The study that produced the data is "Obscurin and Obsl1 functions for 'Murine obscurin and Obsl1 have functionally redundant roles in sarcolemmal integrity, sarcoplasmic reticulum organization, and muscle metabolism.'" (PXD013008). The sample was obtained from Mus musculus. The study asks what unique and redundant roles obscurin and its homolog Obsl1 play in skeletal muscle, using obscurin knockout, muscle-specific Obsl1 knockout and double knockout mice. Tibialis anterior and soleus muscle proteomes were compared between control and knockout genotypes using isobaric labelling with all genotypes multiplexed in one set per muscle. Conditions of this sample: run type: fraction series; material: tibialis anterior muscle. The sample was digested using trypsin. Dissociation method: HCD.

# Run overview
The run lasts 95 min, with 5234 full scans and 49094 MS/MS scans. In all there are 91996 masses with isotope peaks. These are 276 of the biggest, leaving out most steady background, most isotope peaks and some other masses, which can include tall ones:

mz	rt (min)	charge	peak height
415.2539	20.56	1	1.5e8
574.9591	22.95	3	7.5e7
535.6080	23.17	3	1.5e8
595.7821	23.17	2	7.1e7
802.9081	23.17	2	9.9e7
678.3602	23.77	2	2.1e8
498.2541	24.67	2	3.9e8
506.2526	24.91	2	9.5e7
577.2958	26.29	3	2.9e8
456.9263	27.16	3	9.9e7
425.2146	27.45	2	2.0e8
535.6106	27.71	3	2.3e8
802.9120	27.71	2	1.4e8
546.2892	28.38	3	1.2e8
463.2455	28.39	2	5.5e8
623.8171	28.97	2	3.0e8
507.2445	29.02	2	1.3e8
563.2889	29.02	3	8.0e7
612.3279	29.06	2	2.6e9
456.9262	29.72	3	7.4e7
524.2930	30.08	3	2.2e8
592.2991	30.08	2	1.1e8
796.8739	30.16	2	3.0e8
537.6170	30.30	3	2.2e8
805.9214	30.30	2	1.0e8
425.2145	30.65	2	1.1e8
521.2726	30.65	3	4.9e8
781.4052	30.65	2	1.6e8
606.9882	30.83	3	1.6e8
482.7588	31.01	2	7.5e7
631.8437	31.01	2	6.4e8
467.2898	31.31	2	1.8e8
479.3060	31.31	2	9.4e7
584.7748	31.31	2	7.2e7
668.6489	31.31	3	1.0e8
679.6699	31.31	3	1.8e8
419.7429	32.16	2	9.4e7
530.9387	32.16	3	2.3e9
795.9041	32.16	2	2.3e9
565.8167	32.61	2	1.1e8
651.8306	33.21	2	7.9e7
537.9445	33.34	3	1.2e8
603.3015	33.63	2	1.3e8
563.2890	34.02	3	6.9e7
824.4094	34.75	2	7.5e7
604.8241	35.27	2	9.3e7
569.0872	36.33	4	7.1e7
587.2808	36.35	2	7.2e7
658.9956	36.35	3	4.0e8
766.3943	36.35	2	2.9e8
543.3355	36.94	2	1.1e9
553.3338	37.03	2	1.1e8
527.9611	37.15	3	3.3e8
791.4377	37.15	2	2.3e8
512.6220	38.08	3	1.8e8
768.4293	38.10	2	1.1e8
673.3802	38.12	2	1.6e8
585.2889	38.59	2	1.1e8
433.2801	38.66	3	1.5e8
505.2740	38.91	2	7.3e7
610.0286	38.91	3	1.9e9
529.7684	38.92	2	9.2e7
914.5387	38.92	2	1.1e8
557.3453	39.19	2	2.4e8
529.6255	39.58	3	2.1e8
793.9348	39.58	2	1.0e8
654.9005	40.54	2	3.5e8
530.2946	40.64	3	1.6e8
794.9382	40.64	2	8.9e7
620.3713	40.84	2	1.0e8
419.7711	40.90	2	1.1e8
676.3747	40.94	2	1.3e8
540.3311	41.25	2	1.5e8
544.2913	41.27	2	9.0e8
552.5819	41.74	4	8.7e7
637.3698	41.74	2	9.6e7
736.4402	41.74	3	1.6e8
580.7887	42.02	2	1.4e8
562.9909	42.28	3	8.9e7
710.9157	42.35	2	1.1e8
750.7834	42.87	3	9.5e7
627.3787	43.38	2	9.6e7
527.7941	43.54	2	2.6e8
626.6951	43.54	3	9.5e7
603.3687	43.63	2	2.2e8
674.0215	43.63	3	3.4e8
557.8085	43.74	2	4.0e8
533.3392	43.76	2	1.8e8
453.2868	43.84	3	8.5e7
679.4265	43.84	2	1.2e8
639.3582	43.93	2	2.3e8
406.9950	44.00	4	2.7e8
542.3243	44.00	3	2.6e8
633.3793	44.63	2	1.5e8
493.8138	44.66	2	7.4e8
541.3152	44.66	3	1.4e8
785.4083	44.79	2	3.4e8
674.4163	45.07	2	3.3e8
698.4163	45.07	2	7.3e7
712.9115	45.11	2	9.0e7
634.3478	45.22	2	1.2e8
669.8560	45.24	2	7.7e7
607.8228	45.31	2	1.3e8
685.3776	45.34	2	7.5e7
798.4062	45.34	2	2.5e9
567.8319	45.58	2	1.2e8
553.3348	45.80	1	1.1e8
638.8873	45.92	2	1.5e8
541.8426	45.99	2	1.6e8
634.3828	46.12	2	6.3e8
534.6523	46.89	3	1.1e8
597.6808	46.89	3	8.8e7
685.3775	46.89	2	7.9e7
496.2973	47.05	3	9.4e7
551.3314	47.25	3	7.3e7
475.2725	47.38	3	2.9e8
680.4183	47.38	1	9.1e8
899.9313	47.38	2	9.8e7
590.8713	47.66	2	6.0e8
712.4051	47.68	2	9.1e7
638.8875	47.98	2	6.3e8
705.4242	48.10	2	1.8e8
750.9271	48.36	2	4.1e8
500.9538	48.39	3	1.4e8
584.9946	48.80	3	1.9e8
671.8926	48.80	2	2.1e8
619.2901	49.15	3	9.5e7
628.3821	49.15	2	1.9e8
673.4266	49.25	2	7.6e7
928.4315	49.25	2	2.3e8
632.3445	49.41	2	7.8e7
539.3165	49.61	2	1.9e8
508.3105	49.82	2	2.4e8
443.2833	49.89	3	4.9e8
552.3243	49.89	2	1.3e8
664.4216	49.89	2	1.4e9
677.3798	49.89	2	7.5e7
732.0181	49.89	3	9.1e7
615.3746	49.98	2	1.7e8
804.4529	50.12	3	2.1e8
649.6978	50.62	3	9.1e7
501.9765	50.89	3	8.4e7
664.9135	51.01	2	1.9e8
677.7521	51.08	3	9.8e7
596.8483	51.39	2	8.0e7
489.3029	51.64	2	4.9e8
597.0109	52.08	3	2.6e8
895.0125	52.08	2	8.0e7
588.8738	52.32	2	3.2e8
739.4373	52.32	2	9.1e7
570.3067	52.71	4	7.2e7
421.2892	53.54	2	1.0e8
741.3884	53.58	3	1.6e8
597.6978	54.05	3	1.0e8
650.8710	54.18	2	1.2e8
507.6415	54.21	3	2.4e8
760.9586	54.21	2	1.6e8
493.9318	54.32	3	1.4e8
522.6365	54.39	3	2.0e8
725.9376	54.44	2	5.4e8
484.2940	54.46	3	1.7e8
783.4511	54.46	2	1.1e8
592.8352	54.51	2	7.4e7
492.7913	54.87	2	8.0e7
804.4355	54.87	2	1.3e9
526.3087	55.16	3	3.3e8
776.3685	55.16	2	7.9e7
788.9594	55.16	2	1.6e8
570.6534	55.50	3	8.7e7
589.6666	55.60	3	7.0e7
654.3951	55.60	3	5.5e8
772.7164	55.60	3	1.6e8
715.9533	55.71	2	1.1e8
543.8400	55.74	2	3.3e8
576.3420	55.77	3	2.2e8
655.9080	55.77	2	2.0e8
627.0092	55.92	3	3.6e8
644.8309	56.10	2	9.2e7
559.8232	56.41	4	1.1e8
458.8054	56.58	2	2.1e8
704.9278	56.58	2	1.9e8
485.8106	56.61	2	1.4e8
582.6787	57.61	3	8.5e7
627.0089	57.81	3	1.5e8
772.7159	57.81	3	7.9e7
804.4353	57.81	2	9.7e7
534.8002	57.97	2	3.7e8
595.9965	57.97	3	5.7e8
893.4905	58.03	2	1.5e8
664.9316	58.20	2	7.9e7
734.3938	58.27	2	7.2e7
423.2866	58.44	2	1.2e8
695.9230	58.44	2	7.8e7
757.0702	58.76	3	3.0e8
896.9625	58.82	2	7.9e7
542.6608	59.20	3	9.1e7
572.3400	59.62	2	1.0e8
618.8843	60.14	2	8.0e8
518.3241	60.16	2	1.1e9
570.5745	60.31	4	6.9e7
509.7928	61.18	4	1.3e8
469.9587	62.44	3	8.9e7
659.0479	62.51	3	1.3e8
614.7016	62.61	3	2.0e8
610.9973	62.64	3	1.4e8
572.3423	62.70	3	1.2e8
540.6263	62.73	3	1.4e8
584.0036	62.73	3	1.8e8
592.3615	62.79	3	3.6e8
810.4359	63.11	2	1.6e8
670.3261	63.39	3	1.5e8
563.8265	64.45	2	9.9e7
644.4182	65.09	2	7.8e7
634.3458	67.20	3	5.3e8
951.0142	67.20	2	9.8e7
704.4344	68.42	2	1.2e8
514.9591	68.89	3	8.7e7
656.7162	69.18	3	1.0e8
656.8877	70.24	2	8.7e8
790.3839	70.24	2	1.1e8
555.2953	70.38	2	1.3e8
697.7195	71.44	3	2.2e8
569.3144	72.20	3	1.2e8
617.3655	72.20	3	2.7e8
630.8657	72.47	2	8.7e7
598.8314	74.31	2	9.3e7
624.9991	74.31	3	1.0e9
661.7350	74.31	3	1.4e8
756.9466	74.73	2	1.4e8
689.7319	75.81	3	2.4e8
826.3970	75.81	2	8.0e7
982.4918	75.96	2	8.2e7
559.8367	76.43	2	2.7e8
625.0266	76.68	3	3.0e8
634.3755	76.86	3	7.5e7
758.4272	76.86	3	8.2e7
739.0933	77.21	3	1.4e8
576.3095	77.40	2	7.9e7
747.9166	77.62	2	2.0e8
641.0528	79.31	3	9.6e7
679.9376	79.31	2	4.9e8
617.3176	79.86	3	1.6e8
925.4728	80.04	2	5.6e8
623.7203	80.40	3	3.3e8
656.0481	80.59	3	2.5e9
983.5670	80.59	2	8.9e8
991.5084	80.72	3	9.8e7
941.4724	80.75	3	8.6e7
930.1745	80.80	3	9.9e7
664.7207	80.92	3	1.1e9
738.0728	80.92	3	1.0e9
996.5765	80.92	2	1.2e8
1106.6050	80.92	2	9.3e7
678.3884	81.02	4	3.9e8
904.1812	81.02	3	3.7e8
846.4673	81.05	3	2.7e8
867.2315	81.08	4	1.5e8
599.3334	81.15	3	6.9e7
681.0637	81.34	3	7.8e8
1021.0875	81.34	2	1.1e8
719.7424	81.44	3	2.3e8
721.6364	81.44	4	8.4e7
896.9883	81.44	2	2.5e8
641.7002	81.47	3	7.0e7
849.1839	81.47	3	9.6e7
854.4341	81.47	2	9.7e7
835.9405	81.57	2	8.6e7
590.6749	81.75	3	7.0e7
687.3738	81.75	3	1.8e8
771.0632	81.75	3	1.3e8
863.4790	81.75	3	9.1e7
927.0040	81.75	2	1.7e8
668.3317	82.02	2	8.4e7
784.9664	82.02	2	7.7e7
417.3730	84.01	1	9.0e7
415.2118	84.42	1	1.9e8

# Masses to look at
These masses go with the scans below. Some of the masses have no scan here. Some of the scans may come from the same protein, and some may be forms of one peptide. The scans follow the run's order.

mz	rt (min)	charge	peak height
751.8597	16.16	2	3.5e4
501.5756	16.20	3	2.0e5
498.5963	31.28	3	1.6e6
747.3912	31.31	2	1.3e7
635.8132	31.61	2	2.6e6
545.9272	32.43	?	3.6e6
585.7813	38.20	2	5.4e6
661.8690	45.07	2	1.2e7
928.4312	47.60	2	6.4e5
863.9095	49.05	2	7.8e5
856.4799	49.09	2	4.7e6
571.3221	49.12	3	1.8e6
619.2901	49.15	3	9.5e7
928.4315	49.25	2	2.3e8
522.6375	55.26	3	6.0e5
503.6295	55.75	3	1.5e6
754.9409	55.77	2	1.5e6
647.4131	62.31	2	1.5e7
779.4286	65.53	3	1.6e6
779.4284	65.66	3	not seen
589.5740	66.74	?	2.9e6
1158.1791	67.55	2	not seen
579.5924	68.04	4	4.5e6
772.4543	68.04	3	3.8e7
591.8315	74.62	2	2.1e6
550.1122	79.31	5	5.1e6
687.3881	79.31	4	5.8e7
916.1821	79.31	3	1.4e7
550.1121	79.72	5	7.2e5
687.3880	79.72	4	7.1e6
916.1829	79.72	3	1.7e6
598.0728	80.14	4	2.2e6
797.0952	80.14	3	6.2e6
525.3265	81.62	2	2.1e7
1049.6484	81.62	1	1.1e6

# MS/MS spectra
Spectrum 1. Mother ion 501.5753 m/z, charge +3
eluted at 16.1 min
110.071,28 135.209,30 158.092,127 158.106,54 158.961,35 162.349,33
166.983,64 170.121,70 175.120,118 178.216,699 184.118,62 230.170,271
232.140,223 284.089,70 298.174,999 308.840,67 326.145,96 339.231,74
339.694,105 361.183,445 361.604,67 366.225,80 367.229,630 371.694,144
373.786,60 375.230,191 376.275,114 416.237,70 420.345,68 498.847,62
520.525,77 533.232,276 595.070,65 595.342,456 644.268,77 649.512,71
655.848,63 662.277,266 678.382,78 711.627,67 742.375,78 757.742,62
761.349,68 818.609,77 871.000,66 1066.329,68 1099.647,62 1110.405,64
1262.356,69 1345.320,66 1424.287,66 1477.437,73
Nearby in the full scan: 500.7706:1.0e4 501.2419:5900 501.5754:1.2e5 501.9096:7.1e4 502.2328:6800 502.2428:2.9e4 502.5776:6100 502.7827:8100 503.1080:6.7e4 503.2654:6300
Explained peaks:
- 175.12: y1 +R
- 232.14: y2 +G
- 361.18: y3 +E
- 533.23: y5 +GD
- 662.28: y6 +E
- 761.35: y7 +V
- 367.23: b1 +(tmt)-H
- 184.12: b1(2+)
- 595.34: b3 +ID
- 298.17: b3(2+)
- 742.38: b4 +M(ox)
- 371.69: b4(2+)
- 158.09: y1-17
- 644.27: y6-18
- 678.38: b4-64
- 339.23: a1
- 110.07: immonium H
- 230.17: whole tag
Assignment: (tmt)-HIDM(ox)VEGDEGR
Confidence in the match: 99%
Protein: Hexokinase-2 (Hk2, O08528)

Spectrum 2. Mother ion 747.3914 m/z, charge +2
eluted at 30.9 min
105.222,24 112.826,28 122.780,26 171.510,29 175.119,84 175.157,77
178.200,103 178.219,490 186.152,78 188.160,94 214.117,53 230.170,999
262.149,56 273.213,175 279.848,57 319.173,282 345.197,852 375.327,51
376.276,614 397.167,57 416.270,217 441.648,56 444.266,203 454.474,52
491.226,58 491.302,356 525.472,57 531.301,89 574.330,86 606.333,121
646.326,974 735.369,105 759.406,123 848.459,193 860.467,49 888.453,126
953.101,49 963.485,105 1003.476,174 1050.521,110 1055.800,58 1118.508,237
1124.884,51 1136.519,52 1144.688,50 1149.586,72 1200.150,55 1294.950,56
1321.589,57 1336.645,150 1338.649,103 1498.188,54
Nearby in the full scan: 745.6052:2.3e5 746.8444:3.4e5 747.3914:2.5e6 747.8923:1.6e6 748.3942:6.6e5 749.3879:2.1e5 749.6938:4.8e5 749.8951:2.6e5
Explained peaks:
- 376.28: y1 +K(tmt)
- 491.30: y2 +D
- 606.33: y3 +D
- 735.37: y4 +E
- 848.46: y5 +I
- 963.49: y6 +D
- 1050.52: y7 +S
- 1149.59: y8 +V
- 345.20: b1 +(tmt)-D
- 444.27: b2 +V
- 531.30: b3 +S
- 646.33: b4 +D
- 759.41: b5 +I
- 888.45: b6 +E
- 1003.48: b7 +D
- 1118.51: b8 +D
- 416.27: a2
- 230.17: whole tag
Assignment: (tmt)-DVSDIEDDK(tmt)
Confidence in the match: 99%
Protein: Hexokinase-2 (Hk2, O08528)

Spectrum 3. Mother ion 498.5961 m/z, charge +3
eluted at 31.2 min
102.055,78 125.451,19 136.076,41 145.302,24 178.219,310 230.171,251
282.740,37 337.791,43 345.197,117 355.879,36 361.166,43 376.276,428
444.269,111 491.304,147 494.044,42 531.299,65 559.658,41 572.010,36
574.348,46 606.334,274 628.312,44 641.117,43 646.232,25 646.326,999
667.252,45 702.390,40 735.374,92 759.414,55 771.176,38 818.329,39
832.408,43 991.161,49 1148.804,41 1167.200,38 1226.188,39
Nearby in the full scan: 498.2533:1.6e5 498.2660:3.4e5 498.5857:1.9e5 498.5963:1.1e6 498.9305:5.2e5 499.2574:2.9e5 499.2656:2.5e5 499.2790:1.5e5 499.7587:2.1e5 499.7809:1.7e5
Same neutral mass as scan 2, in a different charge state and at about the same time. Shared peaks include scan 2's b2, b3, b4, b5, y1, y2, y3 and y4.
Explained peaks:
- 376.28: y1 +K(tmt)
- 491.30: y2 +D
- 606.33: y3 +D
- 735.37: y4 +E
- 345.20: b1 +(tmt)-D
- 444.27: b2 +V
- 531.30: b3 +S
- 646.33: b4 +D
- 759.41: b5 +I
- 628.31: b4-18
- 102.06: immonium E
- 230.17: whole tag
Assignment: (tmt)-DVSDIEDDK(tmt)
Confidence in the match: 99%
Protein: Hexokinase-2 (Hk2, O08528)

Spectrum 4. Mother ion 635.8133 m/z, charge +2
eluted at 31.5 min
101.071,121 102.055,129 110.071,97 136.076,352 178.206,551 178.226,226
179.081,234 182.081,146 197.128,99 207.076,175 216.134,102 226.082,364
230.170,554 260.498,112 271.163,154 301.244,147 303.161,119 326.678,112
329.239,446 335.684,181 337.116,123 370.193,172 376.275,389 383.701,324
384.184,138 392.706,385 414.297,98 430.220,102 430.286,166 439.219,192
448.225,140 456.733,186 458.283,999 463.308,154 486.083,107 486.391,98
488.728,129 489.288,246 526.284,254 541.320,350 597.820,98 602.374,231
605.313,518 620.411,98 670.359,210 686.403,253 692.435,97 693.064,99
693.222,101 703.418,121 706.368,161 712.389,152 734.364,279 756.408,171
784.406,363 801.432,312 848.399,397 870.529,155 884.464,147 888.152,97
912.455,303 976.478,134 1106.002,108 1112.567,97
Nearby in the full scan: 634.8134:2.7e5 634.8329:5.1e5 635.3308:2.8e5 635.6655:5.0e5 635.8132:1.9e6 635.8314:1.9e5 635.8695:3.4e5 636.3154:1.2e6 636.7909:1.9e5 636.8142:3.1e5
Explained peaks:
- 182.08: y1 +Y
- 329.24: b1 +(tmt)-V
- 458.28: b2 +E
- 605.31: b3 +M(ox)
- 734.36: b4 +E
- 848.40: b5 +N
- 976.48: b6 +Q
- 541.32: b3-64
- 670.36: b4-64
- 784.41: b5-64
- 301.24: a1
- 430.29: a2
- 706.37: a4
- 101.07: immonium Q
- 102.06: immonium E
- 136.08: immonium Y
- 230.17: whole tag
Assignment: (tmt)-VEM(ox)ENQIY
Confidence in the match: 99%
Protein: Hexokinase-2 (Hk2, O08528)

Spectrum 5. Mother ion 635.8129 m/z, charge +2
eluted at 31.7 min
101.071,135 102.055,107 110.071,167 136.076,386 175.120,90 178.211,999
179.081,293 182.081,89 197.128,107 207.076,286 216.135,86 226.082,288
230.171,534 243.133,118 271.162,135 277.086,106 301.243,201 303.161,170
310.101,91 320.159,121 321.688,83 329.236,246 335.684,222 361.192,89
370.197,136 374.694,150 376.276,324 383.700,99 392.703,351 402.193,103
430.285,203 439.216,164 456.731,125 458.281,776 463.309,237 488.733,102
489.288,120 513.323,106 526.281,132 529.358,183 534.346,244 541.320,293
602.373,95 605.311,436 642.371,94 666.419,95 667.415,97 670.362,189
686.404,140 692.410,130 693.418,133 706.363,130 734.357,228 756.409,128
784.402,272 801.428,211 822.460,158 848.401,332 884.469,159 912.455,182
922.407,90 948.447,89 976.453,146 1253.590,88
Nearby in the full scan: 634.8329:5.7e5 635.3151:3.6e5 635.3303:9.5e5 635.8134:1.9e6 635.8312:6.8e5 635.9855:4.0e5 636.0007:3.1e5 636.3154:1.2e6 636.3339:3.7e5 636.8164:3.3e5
Same precursor as scan 4 and at about the same time. The peaks in common include scan 4's b1, b2, b3, b4, b5 and y1.
Explained peaks:
- 182.08: y1 +Y
- 329.24: b1 +(tmt)-V
- 458.28: b2 +E
- 605.31: b3 +M(ox)
- 734.36: b4 +E
- 848.40: b5 +N
- 976.45: b6 +Q
- 541.32: b3-64
- 670.36: b4-64
- 784.40: b5-64
- 912.46: b6-64
- 301.24: a1
- 430.29: a2
- 706.36: a4
- 101.07: immonium Q
- 102.06: immonium E
- 136.08: immonium Y
- 230.17: whole tag
Assignment: (tmt)-VEM(ox)ENQIY
Confidence in the match: 99%
Protein: Hexokinase-2 (Hk2, O08528)

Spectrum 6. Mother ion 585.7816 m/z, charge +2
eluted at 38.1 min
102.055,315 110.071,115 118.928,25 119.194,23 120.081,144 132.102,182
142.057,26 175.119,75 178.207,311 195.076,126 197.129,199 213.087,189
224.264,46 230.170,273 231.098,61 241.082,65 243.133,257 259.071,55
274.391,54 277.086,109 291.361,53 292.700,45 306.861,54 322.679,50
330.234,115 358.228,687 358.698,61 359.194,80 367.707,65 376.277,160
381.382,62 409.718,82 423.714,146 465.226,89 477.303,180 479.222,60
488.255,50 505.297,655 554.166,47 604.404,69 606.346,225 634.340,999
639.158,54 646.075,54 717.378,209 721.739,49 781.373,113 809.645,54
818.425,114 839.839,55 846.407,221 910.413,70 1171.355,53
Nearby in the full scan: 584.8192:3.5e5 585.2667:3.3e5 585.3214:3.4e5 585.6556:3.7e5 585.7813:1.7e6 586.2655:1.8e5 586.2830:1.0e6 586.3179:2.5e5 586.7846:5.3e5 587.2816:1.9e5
Explained peaks:
- 132.10: y1 +L
- 358.23: b1 +(tmt)-Q
- 505.30: b2 +F
- 634.34: b3 +E
- 781.37: b4 +M(ox)
- 910.41: b5 +E
- 243.13: y2-18
- 717.38: b4-64
- 330.23: a1
- 477.30: a2
- 606.35: a3
- 277.09: internal EM(ox)
- 102.06: immonium E
- 120.08: immonium F
- 230.17: whole tag
Assignment: (tmt)-QFEM(ox)EEL
Confidence in the match: 99%
Protein: Calsequestrin-1 (Casq1, O09165)

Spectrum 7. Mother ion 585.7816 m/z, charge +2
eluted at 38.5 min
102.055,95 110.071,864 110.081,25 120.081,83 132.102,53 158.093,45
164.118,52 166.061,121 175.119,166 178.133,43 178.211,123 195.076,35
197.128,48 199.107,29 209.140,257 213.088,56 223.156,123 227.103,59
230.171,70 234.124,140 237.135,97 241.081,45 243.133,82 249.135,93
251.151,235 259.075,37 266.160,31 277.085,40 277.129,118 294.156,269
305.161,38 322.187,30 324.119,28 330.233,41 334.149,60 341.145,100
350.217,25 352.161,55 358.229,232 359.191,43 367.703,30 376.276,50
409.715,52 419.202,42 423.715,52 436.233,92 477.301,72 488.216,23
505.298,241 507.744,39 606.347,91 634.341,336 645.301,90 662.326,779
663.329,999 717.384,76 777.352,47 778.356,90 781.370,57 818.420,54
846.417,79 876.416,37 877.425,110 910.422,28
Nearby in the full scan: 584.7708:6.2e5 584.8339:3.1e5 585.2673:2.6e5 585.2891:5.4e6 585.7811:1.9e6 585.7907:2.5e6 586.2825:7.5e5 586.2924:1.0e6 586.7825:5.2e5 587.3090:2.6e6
Same precursor as scan 6 and at about the same time. The peaks in common include scan 6's b1, b2, b3, b4, b5 and y1.
Explained peaks:
- 132.10: y1 +L
- 358.23: b1 +(tmt)-Q
- 505.30: b2 +F
- 634.34: b3 +E
- 781.37: b4 +M(ox)
- 910.42: b5 +E
- 243.13: y2-18
- 846.42: b5-64
- 330.23: a1
- 477.30: a2
- 606.35: a3
- 102.06: immonium E
- 120.08: immonium F
- 230.17: whole tag
Assignment: (tmt)-QFEM(ox)EEL
Confidence in the match: 99%
Protein: Calsequestrin-1 (Casq1, O09165)

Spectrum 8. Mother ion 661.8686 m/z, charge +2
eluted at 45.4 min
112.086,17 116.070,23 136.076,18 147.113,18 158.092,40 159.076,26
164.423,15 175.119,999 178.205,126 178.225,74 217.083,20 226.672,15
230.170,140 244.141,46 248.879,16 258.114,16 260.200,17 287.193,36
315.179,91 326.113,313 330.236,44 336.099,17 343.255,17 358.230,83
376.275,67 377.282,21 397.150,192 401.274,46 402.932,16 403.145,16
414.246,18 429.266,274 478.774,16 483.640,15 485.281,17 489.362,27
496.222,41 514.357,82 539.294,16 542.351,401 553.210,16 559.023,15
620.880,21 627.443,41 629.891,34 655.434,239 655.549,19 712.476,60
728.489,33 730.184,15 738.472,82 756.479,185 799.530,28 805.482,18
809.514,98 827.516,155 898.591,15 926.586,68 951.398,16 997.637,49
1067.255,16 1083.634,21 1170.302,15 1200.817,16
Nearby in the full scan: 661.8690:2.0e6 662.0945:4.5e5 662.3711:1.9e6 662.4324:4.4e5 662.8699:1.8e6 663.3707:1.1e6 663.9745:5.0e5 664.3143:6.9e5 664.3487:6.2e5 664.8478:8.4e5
Explained peaks:
- 175.12: y1 +R
- 326.11: y2 +C(triox)
- 397.15: y3 +A
- 496.22: y4 +V
- 287.19: b1 +(tmt)-G
- 358.23: b2 +A
- 429.27: b3 +A
- 542.35: b4 +L
- 655.43: b5 +I
- 756.48: b6 +T
- 827.52: b7 +A
- 926.59: b8 +V
- 997.64: b9 +A
- 158.09: y1-17
- 738.47: b6-18
- 809.51: b7-18
- 330.24: a2
- 401.27: a3
- 514.36: a4
- 627.44: a5
- 728.49: a6
- 799.53: a7
- 898.59: a8
- 112.09: immonium R-17
- 230.17: whole tag
Assignment: (tmt)-GAALITAVAC(triox)R
Confidence in the match: 90%
Protein: Hexokinase-2 (Hk2, O08528)

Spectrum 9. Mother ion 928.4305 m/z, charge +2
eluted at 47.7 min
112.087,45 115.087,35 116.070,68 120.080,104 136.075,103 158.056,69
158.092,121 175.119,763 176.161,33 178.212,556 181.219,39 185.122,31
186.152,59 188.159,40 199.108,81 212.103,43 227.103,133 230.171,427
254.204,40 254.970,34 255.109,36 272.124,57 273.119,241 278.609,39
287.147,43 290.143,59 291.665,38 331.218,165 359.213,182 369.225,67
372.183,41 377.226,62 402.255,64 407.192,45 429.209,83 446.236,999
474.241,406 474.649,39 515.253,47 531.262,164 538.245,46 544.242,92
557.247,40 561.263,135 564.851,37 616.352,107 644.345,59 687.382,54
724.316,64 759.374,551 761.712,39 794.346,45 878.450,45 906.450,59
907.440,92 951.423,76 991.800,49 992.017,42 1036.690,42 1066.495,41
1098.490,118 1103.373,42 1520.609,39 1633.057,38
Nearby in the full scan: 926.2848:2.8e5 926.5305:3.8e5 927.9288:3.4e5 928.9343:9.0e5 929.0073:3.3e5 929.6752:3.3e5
Explained peaks:
- 175.12: y1 +R
- 290.14: y2 +D
- 446.24: y4 +GV
- 561.26: y5 +D
- 359.21: b1 +(tmt)-E
- 474.24: b2 +D
- 531.26: b3 +G
- 644.35: b4 +L
- 759.37: b5 +D
- 158.09: y1-17
- 273.12: y2-17
- 429.21: y4-17
- 544.24: y5-17
- 331.22: a1
- 616.35: a4
- 199.11: internal PE-28
- 227.10: internal PE
- 272.12: internal DGV
- 112.09: immonium R-17
- 120.08: immonium F
- 136.08: immonium Y
- 230.17: whole tag
Assignment: (tmt)-EDGLDFPEYDGVDR
Confidence in the match: 99%
Protein: Calsequestrin-1 (Casq1, O09165)

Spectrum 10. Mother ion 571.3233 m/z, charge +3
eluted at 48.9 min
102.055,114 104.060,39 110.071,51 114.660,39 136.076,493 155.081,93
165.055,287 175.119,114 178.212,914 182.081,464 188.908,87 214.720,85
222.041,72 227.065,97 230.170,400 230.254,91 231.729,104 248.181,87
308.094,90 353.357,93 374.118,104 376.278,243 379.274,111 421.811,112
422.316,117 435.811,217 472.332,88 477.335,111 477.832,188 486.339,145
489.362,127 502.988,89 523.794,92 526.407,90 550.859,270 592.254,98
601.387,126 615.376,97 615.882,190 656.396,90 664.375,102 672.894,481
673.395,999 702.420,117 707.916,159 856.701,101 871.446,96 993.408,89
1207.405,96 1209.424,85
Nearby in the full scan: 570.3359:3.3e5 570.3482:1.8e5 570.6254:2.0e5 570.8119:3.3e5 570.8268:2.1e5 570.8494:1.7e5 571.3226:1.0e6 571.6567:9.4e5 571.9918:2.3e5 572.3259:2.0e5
Explained peaks:
- 182.08: y1 +Y
- 379.27: b3(2+) +(tmt)-K(tmt)LG
- 435.81: b4(2+) +L
- 486.34: b5(2+) +T
- 550.86: b6(2+) +E
- 615.38: b7(2+) +E
- 672.89: b8(2+) +D
- 477.34: b5-18(2+)
- 477.83: b5-17(2+)
- 664.38: b8-17(2+)
- 374.12: internal EED
- 102.06: immonium E
- 136.08: immonium Y
- 230.17: whole tag
Assignment: (tmt)-K(tmt)LGLTEEDSVY
Confidence in the match: 99%
Protein: Calsequestrin-1 (Casq1, O09165)

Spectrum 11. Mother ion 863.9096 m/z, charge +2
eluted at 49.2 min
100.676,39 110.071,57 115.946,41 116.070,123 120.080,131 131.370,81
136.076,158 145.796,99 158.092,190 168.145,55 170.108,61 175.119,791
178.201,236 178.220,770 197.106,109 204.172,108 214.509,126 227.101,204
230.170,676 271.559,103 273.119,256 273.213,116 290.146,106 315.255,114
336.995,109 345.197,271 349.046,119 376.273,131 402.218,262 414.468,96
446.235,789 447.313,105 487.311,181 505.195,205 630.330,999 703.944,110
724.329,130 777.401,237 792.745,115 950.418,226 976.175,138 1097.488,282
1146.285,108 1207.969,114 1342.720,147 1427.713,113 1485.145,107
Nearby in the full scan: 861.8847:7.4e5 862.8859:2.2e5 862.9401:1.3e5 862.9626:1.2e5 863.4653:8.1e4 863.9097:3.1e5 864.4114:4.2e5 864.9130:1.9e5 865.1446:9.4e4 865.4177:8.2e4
Against scan 9, the neutral mass is about 129.04 Da lighter. The peaks in common include scan 9's y1, y2 and y4. Moved by the same mass: that scan's b2 to 345.20 (b1 here), b3 to 402.22 (b2 here), b5 to 630.33 (b4 here).
Explained peaks:
- 175.12: y1 +R
- 290.15: y2 +D
- 446.24: y4 +GV
- 724.33: y6 +YD
- 950.42: y8 +PE
- 1097.49: y9 +F
- 345.20: b1 +(tmt)-D
- 402.22: b2 +G
- 630.33: b4 +LD
- 777.40: b5 +F
- 158.09: y1-17
- 273.12: y2-17
- 487.31: a3
- 227.10: internal PE
- 505.20: internal PEYD
- 120.08: immonium F
- 136.08: immonium Y
- 230.17: whole tag
Assignment: (tmt)-DGLDFPEYDGVDR
Confidence in the match: 99%
Protein: Calsequestrin-1 (Casq1, O09165)

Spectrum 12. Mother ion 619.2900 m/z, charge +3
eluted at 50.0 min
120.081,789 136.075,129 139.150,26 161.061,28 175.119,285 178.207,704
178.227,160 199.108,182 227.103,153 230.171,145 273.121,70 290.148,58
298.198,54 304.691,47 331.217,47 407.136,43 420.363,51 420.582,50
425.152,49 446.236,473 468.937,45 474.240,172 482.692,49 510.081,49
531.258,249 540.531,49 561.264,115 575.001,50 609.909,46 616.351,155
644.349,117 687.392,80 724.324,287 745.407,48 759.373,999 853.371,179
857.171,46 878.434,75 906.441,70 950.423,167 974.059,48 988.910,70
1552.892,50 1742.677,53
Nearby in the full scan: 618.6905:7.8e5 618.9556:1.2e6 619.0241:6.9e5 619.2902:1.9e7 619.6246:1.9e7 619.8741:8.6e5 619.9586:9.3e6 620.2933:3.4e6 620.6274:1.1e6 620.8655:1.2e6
The same neutral mass as scan 9, in a different charge state, but 2 min later. Recurring here: scan 9's b2, b3, b4, b5, y1, y2, y4 and y5.
Explained peaks:
- 175.12: y1 +R
- 290.15: y2 +D
- 446.24: y4 +GV
- 561.26: y5 +D
- 724.32: y6 +Y
- 853.37: y7 +E
- 950.42: y8 +P
- 474.24: b2 +(tmt)-ED
- 531.26: b3 +G
- 644.35: b4 +L
- 759.37: b5 +D
- 906.44: b6 +F
- 273.12: y2-17
- 331.22: a1
- 616.35: a4
- 199.11: internal PE-28
- 227.10: internal PE
- 120.08: immonium F
- 136.08: immonium Y
- 230.17: whole tag
Assignment: (tmt)-EDGLDFPEYDGVDR
Confidence in the match: 99%
Protein: Calsequestrin-1 (Casq1, O09165)

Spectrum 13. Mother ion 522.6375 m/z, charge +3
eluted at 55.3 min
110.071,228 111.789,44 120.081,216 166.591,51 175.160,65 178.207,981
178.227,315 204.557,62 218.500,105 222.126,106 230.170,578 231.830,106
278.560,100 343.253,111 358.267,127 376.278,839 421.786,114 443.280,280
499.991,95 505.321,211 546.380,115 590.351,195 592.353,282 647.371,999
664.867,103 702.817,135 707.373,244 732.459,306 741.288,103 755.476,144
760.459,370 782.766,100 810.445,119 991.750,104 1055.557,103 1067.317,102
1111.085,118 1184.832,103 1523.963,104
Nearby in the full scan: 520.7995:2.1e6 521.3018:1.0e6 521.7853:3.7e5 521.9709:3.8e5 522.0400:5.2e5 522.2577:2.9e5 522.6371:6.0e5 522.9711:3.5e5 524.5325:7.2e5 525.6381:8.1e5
Explained peaks:
- 376.28: y1 +K(tmt)
- 505.32: y2 +E
- 592.35: y3 +S
- 707.37: y4 +D
- 443.28: b3 +(tmt)-GVG
- 590.35: b4 +F
- 647.37: b5 +G
- 760.46: b6 +L
- 358.27: a2
- 732.46: a6
- 120.08: immonium F
- 230.17: whole tag
Assignment: (tmt)-GVGFGLVDSEK(tmt)
Confidence in the match: 99%
Protein: Calsequestrin-1 (Casq1, O09165)

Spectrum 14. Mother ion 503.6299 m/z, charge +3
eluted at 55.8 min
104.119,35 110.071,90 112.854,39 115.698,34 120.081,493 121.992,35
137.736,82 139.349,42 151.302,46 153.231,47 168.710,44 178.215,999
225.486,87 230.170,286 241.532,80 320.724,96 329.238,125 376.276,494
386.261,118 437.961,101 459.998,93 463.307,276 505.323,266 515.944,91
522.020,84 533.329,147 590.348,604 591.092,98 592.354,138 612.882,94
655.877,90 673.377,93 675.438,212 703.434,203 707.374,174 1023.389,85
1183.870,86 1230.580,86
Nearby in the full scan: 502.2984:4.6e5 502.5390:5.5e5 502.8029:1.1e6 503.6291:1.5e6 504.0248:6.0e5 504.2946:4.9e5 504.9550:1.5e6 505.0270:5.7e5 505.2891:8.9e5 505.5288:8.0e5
Relative to scan 13, the neutral mass is about 57.02 Da lighter. The peaks in common include that scan's y1, y2, y3 and y4. Moved by the same mass: scan 13's b3 to 386.26 (b2 here), b4 to 533.33 (b3 here), b5 to 590.35 (b4 here), b6 to 703.43 (b5 here).
Explained peaks:
- 376.28: y1 +K(tmt)
- 505.32: y2 +E
- 592.35: y3 +S
- 707.37: y4 +D
- 329.24: b1 +(tmt)-V
- 386.26: b2 +G
- 533.33: b3 +F
- 590.35: b4 +G
- 703.43: b5 +L
- 675.44: a5
- 120.08: immonium F
- 230.17: whole tag
Assignment: (tmt)-VGFGLVDSEK(tmt)
Confidence in the match: 99%
Protein: Calsequestrin-1 (Casq1, O09165)

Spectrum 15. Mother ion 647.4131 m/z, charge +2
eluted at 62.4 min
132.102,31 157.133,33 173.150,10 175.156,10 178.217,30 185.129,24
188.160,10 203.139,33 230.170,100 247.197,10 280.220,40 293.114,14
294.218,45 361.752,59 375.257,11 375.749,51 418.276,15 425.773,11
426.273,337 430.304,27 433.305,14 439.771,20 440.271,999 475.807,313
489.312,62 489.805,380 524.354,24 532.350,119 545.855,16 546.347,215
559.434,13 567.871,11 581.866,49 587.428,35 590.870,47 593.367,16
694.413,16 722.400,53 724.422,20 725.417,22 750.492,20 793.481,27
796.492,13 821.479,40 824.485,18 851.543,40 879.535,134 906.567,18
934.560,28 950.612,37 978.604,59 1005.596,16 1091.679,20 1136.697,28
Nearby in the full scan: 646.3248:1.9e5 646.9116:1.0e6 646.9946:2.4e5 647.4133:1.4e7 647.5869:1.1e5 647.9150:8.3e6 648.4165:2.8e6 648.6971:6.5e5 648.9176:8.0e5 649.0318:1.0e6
Explained peaks:
- 132.10: y1 +L
- 203.14: y2 +A
- 587.43: b1 +(tmt)-K(tmt)
- 750.49: b2 +Y
- 879.54: b3 +E
- 978.60: b4 +V
- 489.81: b4(2+)
- 1091.68: b5 +L
- 546.35: b5(2+)
- 581.87: b6(2+) +A
- 185.13: y2-18
- 559.43: a1
- 851.54: a3
- 950.61: a4
- 230.17: whole tag
Assignment: (tmt)-K(tmt)YEVLAL
Confidence in the match: 99%
Protein: Calsequestrin-1 (Casq1, O09165)

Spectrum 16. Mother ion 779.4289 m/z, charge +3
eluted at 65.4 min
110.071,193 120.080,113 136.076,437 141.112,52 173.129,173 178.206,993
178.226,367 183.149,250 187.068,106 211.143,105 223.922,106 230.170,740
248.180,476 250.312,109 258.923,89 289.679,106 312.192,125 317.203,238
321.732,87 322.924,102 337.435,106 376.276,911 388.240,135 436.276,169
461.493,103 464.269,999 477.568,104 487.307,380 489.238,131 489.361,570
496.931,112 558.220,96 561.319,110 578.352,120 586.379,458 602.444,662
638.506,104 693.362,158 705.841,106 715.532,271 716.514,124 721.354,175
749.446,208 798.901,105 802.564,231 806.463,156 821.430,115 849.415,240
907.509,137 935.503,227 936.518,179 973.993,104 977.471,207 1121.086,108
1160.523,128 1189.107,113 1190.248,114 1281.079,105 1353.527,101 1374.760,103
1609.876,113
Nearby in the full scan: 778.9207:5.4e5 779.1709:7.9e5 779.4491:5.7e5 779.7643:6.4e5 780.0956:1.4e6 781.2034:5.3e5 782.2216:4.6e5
Explained peaks:
- 376.28: y1 +K(tmt)
- 489.36: y2 +L
- 602.44: y3 +L
- 715.53: y4 +I
- 802.56: y5 +S
- 317.20: b1 +(tmt)-S
- 464.27: b2 +F
- 561.32: b3 +P
- 721.35: b4 +C(cam)
- 849.42: b5 +Q
- 977.47: b6 +Q
- 1160.52: b8-18
- 436.28: a2
- 693.36: a4
- 120.08: immonium F
- 230.17: whole tag
Assignment: (tmt)-SFPC(cam)QQNSLDQSILLK(tmt)
Confidence in the match: 99%
Protein: Hexokinase-2 (Hk2, O08528)

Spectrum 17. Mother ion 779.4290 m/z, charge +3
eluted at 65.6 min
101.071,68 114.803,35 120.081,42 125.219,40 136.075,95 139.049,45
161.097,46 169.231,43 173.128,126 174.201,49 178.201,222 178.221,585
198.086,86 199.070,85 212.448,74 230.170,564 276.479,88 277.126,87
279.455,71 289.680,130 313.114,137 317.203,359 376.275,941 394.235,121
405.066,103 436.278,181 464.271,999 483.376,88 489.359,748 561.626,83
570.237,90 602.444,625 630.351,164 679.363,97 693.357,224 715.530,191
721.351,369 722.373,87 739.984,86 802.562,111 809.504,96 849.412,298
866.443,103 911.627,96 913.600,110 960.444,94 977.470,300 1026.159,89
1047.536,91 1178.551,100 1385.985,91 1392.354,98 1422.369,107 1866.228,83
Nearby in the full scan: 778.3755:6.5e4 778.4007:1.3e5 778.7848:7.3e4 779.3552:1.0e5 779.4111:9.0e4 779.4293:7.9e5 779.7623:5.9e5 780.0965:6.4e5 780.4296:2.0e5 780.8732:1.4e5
Same precursor as scan 16 and at about the same time. Shared peaks include scan 16's b4, b5, b6, y1, y2, y3, y4 and y5.
Explained peaks:
- 376.28: y1 +K(tmt)
- 489.36: y2 +L
- 602.44: y3 +L
- 715.53: y4 +I
- 802.56: y5 +S
- 317.20: b1 +(tmt)-S
- 464.27: b2 +F
- 721.35: b4 +PC(cam)
- 849.41: b5 +Q
- 977.47: b6 +Q
- 1178.55: b8 +NS
- 913.60: y6-17
- 960.44: b6-17
- 436.28: a2
- 693.36: a4
- 101.07: immonium Q
- 120.08: immonium F
- 230.17: whole tag
Assignment: (tmt)-SFPC(cam)QQNSLDQSILLK(tmt)
Confidence in the match: 99%
Protein: Hexokinase-2 (Hk2, O08528)

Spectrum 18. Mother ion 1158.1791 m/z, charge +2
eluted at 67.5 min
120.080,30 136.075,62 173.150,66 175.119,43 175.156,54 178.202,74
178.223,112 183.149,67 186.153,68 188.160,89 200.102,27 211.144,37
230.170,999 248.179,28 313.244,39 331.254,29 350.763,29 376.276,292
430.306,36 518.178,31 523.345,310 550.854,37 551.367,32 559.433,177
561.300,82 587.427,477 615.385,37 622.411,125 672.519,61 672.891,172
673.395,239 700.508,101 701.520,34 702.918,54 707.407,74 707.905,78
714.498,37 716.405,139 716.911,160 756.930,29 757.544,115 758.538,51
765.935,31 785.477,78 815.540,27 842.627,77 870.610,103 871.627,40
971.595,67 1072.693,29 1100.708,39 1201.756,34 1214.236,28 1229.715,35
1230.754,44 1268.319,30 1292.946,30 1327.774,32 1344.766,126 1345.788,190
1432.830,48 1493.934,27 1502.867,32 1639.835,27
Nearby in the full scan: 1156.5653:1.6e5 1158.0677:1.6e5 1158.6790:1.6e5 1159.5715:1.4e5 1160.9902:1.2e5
Against scan 10, this peptide measures about 603.40 Da heavier. The peaks in common include that scan's b7(2+) and b8(2+). Moved by the same mass: scan 10's y1 to 785.48 (y4 here).
Explained peaks:
- 376.28: y1 +K(tmt)
- 523.35: y2 +F
- 622.41: y3 +V
- 785.48: y4 +Y
- 971.60: y6 +SV
- 587.43: b1 +(tmt)-K(tmt)
- 700.51: b2 +L
- 757.54: b3 +G
- 870.61: b4 +L
- 1100.71: b6 +TE
- 615.39: b7(2+) +E
- 1344.77: b8 +D
- 672.89: b8(2+)
- 716.41: b9(2+) +S
- 765.94: b10(2+) +V
- 1327.77: b8-17
- 707.41: b9-18(2+)
- 707.91: b9-17(2+)
- 756.93: b10-18(2+)
- 559.43: a1
- 672.52: a2
- 842.63: a4
- 120.08: immonium F
- 136.08: immonium Y
- 230.17: whole tag
- 673.40: b8(2+) 13C
- 716.91: b9(2+) 13C
Assignment: (tmt)-K(tmt)LGLTEEDSVYVFK(tmt)
Confidence in the match: 99%
Protein: Calsequestrin-1 (Casq1, O09165)

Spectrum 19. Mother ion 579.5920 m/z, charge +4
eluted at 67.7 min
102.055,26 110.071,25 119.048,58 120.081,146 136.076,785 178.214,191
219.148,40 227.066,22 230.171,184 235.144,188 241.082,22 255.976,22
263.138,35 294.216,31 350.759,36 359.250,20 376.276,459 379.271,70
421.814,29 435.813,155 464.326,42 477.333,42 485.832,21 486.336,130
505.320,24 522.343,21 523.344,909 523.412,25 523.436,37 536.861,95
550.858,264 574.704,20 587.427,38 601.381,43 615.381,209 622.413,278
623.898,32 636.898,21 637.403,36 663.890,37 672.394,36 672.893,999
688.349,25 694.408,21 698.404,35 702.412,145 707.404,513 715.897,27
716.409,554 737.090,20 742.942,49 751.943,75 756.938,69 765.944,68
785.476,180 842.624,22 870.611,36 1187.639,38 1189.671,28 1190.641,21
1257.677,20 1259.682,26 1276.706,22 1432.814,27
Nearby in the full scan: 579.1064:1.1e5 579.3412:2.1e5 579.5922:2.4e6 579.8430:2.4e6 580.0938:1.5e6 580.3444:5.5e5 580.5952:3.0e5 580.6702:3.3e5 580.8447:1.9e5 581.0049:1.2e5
Same neutral mass as scan 18, at another charge and at about the same time. Recurring here: that scan's b7(2+), b8(2+), b9(2+), b10(2+), y1, y2, y3 and y4.
Explained peaks:
- 376.28: y1 +K(tmt)
- 523.34: y2 +F
- 622.41: y3 +V
- 785.48: y4 +Y
- 587.43: b1 +(tmt)-K(tmt)
- 294.22: b1(2+)
- 350.76: b2(2+) +L
- 379.27: b3(2+) +G
- 870.61: b4 +L
- 435.81: b4(2+)
- 486.34: b5(2+) +T
- 550.86: b6(2+) +E
- 615.38: b7(2+) +E
- 672.89: b8(2+) +D
- 716.41: b9(2+) +S
- 765.94: b10(2+) +V
- 359.25: y1-17
- 477.33: b5-18(2+)
- 663.89: b8-18(2+)
- 707.40: b9-18(2+)
- 756.94: b10-18(2+)
- 842.62: a4
- 235.14: internal VY-28
- 263.14: internal VY
- 102.06: immonium E
- 120.08: immonium F
- 136.08: immonium Y
- 230.17: whole tag
Assignment: (tmt)-K(tmt)LGLTEEDSVYVFK(tmt)
Confidence in the match: 99%
Protein: Calsequestrin-1 (Casq1, O09165)

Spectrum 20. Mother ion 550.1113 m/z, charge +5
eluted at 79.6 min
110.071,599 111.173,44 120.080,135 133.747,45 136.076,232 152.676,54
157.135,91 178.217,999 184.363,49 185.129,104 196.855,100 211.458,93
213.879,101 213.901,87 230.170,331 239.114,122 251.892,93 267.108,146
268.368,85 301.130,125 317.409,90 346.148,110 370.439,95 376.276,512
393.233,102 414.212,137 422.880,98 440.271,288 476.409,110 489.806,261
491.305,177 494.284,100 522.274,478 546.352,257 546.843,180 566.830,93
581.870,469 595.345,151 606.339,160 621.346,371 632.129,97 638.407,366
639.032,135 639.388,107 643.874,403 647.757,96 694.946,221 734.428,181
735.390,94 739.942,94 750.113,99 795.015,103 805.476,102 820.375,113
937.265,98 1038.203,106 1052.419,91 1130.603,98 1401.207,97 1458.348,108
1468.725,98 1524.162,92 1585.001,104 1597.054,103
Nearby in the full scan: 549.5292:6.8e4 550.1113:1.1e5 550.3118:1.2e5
Compared with scan 15, the neutral mass is about 1452.71 Da heavier. The peaks in common include that scan's b4(2+), b5(2+) and b6(2+).
Explained peaks:
- 376.28: y1 +K(tmt)
- 491.31: y2 +D
- 606.34: y3 +D
- 440.27: b3(2+) +(tmt)-K(tmt)YE
- 489.81: b4(2+) +V
- 546.35: b5(2+) +L
- 581.87: b6(2+) +A
- 638.41: b7(2+) +L
- 694.95: b8(2+) +L
- 639.03: b12(3+)
- 414.21: internal LYH
- 110.07: immonium H
- 136.08: immonium Y
- 230.17: whole tag
Assignment: (tmt)-K(tmt)YEVLALLYHEPPEDDK(tmt)
Confidence in the match: 98%
Protein: Calsequestrin-1 (Casq1, O09165)

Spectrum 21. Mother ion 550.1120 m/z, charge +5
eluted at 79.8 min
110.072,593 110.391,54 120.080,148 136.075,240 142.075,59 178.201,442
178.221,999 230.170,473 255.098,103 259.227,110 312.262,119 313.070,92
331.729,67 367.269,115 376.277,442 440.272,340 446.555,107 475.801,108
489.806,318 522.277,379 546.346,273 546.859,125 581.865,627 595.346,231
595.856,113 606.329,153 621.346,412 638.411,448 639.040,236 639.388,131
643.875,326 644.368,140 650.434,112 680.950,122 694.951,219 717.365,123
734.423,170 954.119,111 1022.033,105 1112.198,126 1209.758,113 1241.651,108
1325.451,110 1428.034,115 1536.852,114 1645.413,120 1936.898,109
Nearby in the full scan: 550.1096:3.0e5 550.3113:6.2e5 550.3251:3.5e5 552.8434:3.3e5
The same precursor as scan 20 and at about the same time. Recurring here: that scan's b4(2+), b5(2+), b6(2+), b7(2+), b8(2+), b12(3+), y1 and y3.
Explained peaks:
- 376.28: y1 +K(tmt)
- 606.33: y3 +DD
- 440.27: b3(2+) +(tmt)-K(tmt)YE
- 489.81: b4(2+) +V
- 546.35: b5(2+) +L
- 581.87: b6(2+) +A
- 638.41: b7(2+) +L
- 694.95: b8(2+) +L
- 639.04: b12(3+)
- 717.37: y4-18
- 110.07: immonium H
- 136.08: immonium Y
- 230.17: whole tag
Assignment: (tmt)-K(tmt)YEVLALLYHEPPEDDK(tmt)
Confidence in the match: 99%
Protein: Calsequestrin-1 (Casq1, O09165)

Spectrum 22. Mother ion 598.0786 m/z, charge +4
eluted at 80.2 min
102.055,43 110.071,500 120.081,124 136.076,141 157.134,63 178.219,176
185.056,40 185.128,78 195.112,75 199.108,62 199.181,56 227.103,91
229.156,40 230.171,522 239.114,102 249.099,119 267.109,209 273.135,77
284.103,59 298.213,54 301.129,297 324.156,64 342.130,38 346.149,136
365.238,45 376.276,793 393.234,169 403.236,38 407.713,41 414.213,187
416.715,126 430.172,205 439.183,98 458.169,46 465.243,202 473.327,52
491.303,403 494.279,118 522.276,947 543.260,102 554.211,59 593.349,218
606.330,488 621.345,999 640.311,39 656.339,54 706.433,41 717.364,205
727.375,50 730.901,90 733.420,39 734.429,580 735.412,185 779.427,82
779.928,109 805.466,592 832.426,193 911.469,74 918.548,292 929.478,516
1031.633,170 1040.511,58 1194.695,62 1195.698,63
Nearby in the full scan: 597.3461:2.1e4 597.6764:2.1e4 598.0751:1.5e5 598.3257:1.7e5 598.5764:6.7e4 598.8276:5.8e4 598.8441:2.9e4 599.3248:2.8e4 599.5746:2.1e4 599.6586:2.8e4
Against scan 20, this peptide measures about 357.23 Da lighter. Recurring here: that scan's y1, y2 and y3.
Explained peaks:
- 376.28: y1 +K(tmt)
- 491.30: y2 +D
- 606.33: y3 +D
- 832.43: y5 +PE
- 416.72: y5(2+)
- 929.48: y6 +P
- 465.24: y6(2+)
- 393.23: b1 +(tmt)-Y
- 522.28: b2 +E
- 621.35: b3 +V
- 734.43: b4 +L
- 805.47: b5 +A
- 918.55: b6 +L
- 1031.63: b7 +L
- 1194.70: b8 +Y
- 730.90: b10(2+) +HE
- 779.43: b11(2+) +P
- 717.36: y4-18
- 407.71: y5-18(2+)
- 911.47: y6-18
- 1040.51: y7-18
- 365.24: a1
- 494.28: a2
- 593.35: a3
- 706.43: a4
- 157.13: internal LA-28
- 185.13: internal LA
- 195.11: internal PP
- 199.11: internal EP-28
- 227.10: internal EP
- 239.11: internal HE-28
- 249.10: internal HE-18
- 267.11: internal HE
- 273.14: internal YH-28
- 298.21: internal LAL
- 301.13: internal YH
- 324.16: internal EPP
- 342.13: internal PED
- 414.21: internal LYH
- 430.17: internal YHE
- 439.18: internal PPED
- 543.26: internal LYHE
- 554.21: internal PPEDD
- 102.06: immonium E
- 110.07: immonium H
- 136.08: immonium Y
- 230.17: whole tag
- 779.93: b11(2+) 13C
- 1195.70: b8 13C
Assignment: (tmt)-YEVLALLYHEPPEDDK(tmt)
Confidence in the match: 90%
Protein: Calsequestrin-1 (Casq1, O09165)

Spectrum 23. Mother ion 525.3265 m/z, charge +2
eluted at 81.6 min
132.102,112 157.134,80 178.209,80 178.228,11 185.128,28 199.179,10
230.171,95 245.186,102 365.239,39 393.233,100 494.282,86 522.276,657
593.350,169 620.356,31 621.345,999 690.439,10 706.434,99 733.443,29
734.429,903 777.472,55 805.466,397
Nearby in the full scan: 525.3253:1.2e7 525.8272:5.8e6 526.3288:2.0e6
Compared with scan 22, the neutral mass is about 1339.65 Da lighter. Shared peaks include that scan's b1, b2, b3, b4 and b5.
Explained peaks:
- 132.10: y1 +L
- 245.19: y2 +L
- 393.23: b1 +(tmt)-Y
- 522.28: b2 +E
- 621.35: b3 +V
- 734.43: b4 +L
- 805.47: b5 +A
- 365.24: a1
- 494.28: a2
- 593.35: a3
- 706.43: a4
- 777.47: a5
- 157.13: internal LA-28
- 185.13: internal LA
- 230.17: whole tag
Assignment: (tmt)-YEVLALL
Confidence in the match: 99%
Protein: Calsequestrin-1 (Casq1, O09165)

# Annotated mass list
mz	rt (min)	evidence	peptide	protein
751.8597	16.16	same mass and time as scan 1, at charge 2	(tmt)-HIDM(ox)VEGDEGR	Hk2
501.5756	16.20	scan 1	(tmt)-HIDM(ox)VEGDEGR	Hk2
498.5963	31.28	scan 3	(tmt)-DVSDIEDDK(tmt)	Hk2
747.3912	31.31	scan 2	(tmt)-DVSDIEDDK(tmt)	Hk2
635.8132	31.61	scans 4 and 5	(tmt)-VEM(ox)ENQIY	Hk2
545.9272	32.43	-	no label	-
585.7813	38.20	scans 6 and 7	(tmt)-QFEM(ox)EEL	Casq1
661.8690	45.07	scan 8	(tmt)-GAALITAVAC(triox)R	Hk2
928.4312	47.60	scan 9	(tmt)-EDGLDFPEYDGVDR	Casq1
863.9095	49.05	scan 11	(tmt)-DGLDFPEYDGVDR	Casq1
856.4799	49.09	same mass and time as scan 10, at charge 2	(tmt)-K(tmt)LGLTEEDSVY	Casq1
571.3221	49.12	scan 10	(tmt)-K(tmt)LGLTEEDSVY	Casq1
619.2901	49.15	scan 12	(tmt)-EDGLDFPEYDGVDR	Casq1
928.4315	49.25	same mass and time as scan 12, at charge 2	(tmt)-EDGLDFPEYDGVDR	Casq1
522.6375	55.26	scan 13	(tmt)-GVGFGLVDSEK(tmt)	Casq1
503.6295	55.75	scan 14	(tmt)-VGFGLVDSEK(tmt)	Casq1
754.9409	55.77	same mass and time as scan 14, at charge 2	(tmt)-VGFGLVDSEK(tmt)	Casq1
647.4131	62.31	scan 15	(tmt)-K(tmt)YEVLAL	Casq1
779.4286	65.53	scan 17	(tmt)-SFPC(cam)QQNSLDQSILLK(tmt)	Hk2
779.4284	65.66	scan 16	(tmt)-SFPC(cam)QQNSLDQSILLK(tmt)	Hk2
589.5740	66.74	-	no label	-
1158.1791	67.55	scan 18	(tmt)-K(tmt)LGLTEEDSVYVFK(tmt)	Casq1
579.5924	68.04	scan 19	(tmt)-K(tmt)LGLTEEDSVYVFK(tmt)	Casq1
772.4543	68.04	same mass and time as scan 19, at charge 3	(tmt)-K(tmt)LGLTEEDSVYVFK(tmt)	Casq1
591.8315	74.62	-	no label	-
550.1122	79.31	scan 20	(tmt)-K(tmt)YEVLALLYHEPPEDDK(tmt)	Casq1
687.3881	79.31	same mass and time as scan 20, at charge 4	(tmt)-K(tmt)YEVLALLYHEPPEDDK(tmt)	Casq1
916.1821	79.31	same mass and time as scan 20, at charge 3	(tmt)-K(tmt)YEVLALLYHEPPEDDK(tmt)	Casq1
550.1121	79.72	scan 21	(tmt)-K(tmt)YEVLALLYHEPPEDDK(tmt)	Casq1
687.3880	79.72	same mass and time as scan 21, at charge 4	(tmt)-K(tmt)YEVLALLYHEPPEDDK(tmt)	Casq1
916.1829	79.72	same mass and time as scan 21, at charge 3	(tmt)-K(tmt)YEVLALLYHEPPEDDK(tmt)	Casq1
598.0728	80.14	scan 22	(tmt)-YEVLALLYHEPPEDDK(tmt)	Casq1
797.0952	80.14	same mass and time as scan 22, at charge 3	(tmt)-YEVLALLYHEPPEDDK(tmt)	Casq1
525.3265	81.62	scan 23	(tmt)-YEVLALL	Casq1
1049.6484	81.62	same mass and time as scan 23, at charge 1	(tmt)-YEVLALL	Casq1

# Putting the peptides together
- Scans 1, 2, 3, 4, 5, 8, 16 and 17: 5 peptides of Hexokinase-2 (Hk2, O08528). These scans cover residues 105-112, 244-254, 338-346, 603-618 and 900-910 of its 917 residues.
- Scans 6, 7, 9, 10, 11, 12, 13, 14, 15, 18, 19, 20, 21, 22 and 23: 11 peptides of Calsequestrin-1 (Casq1, O09165). These scans cover residues 35-48, 63-79, 84-90, 103-113 and 120-133 of its 405 residues.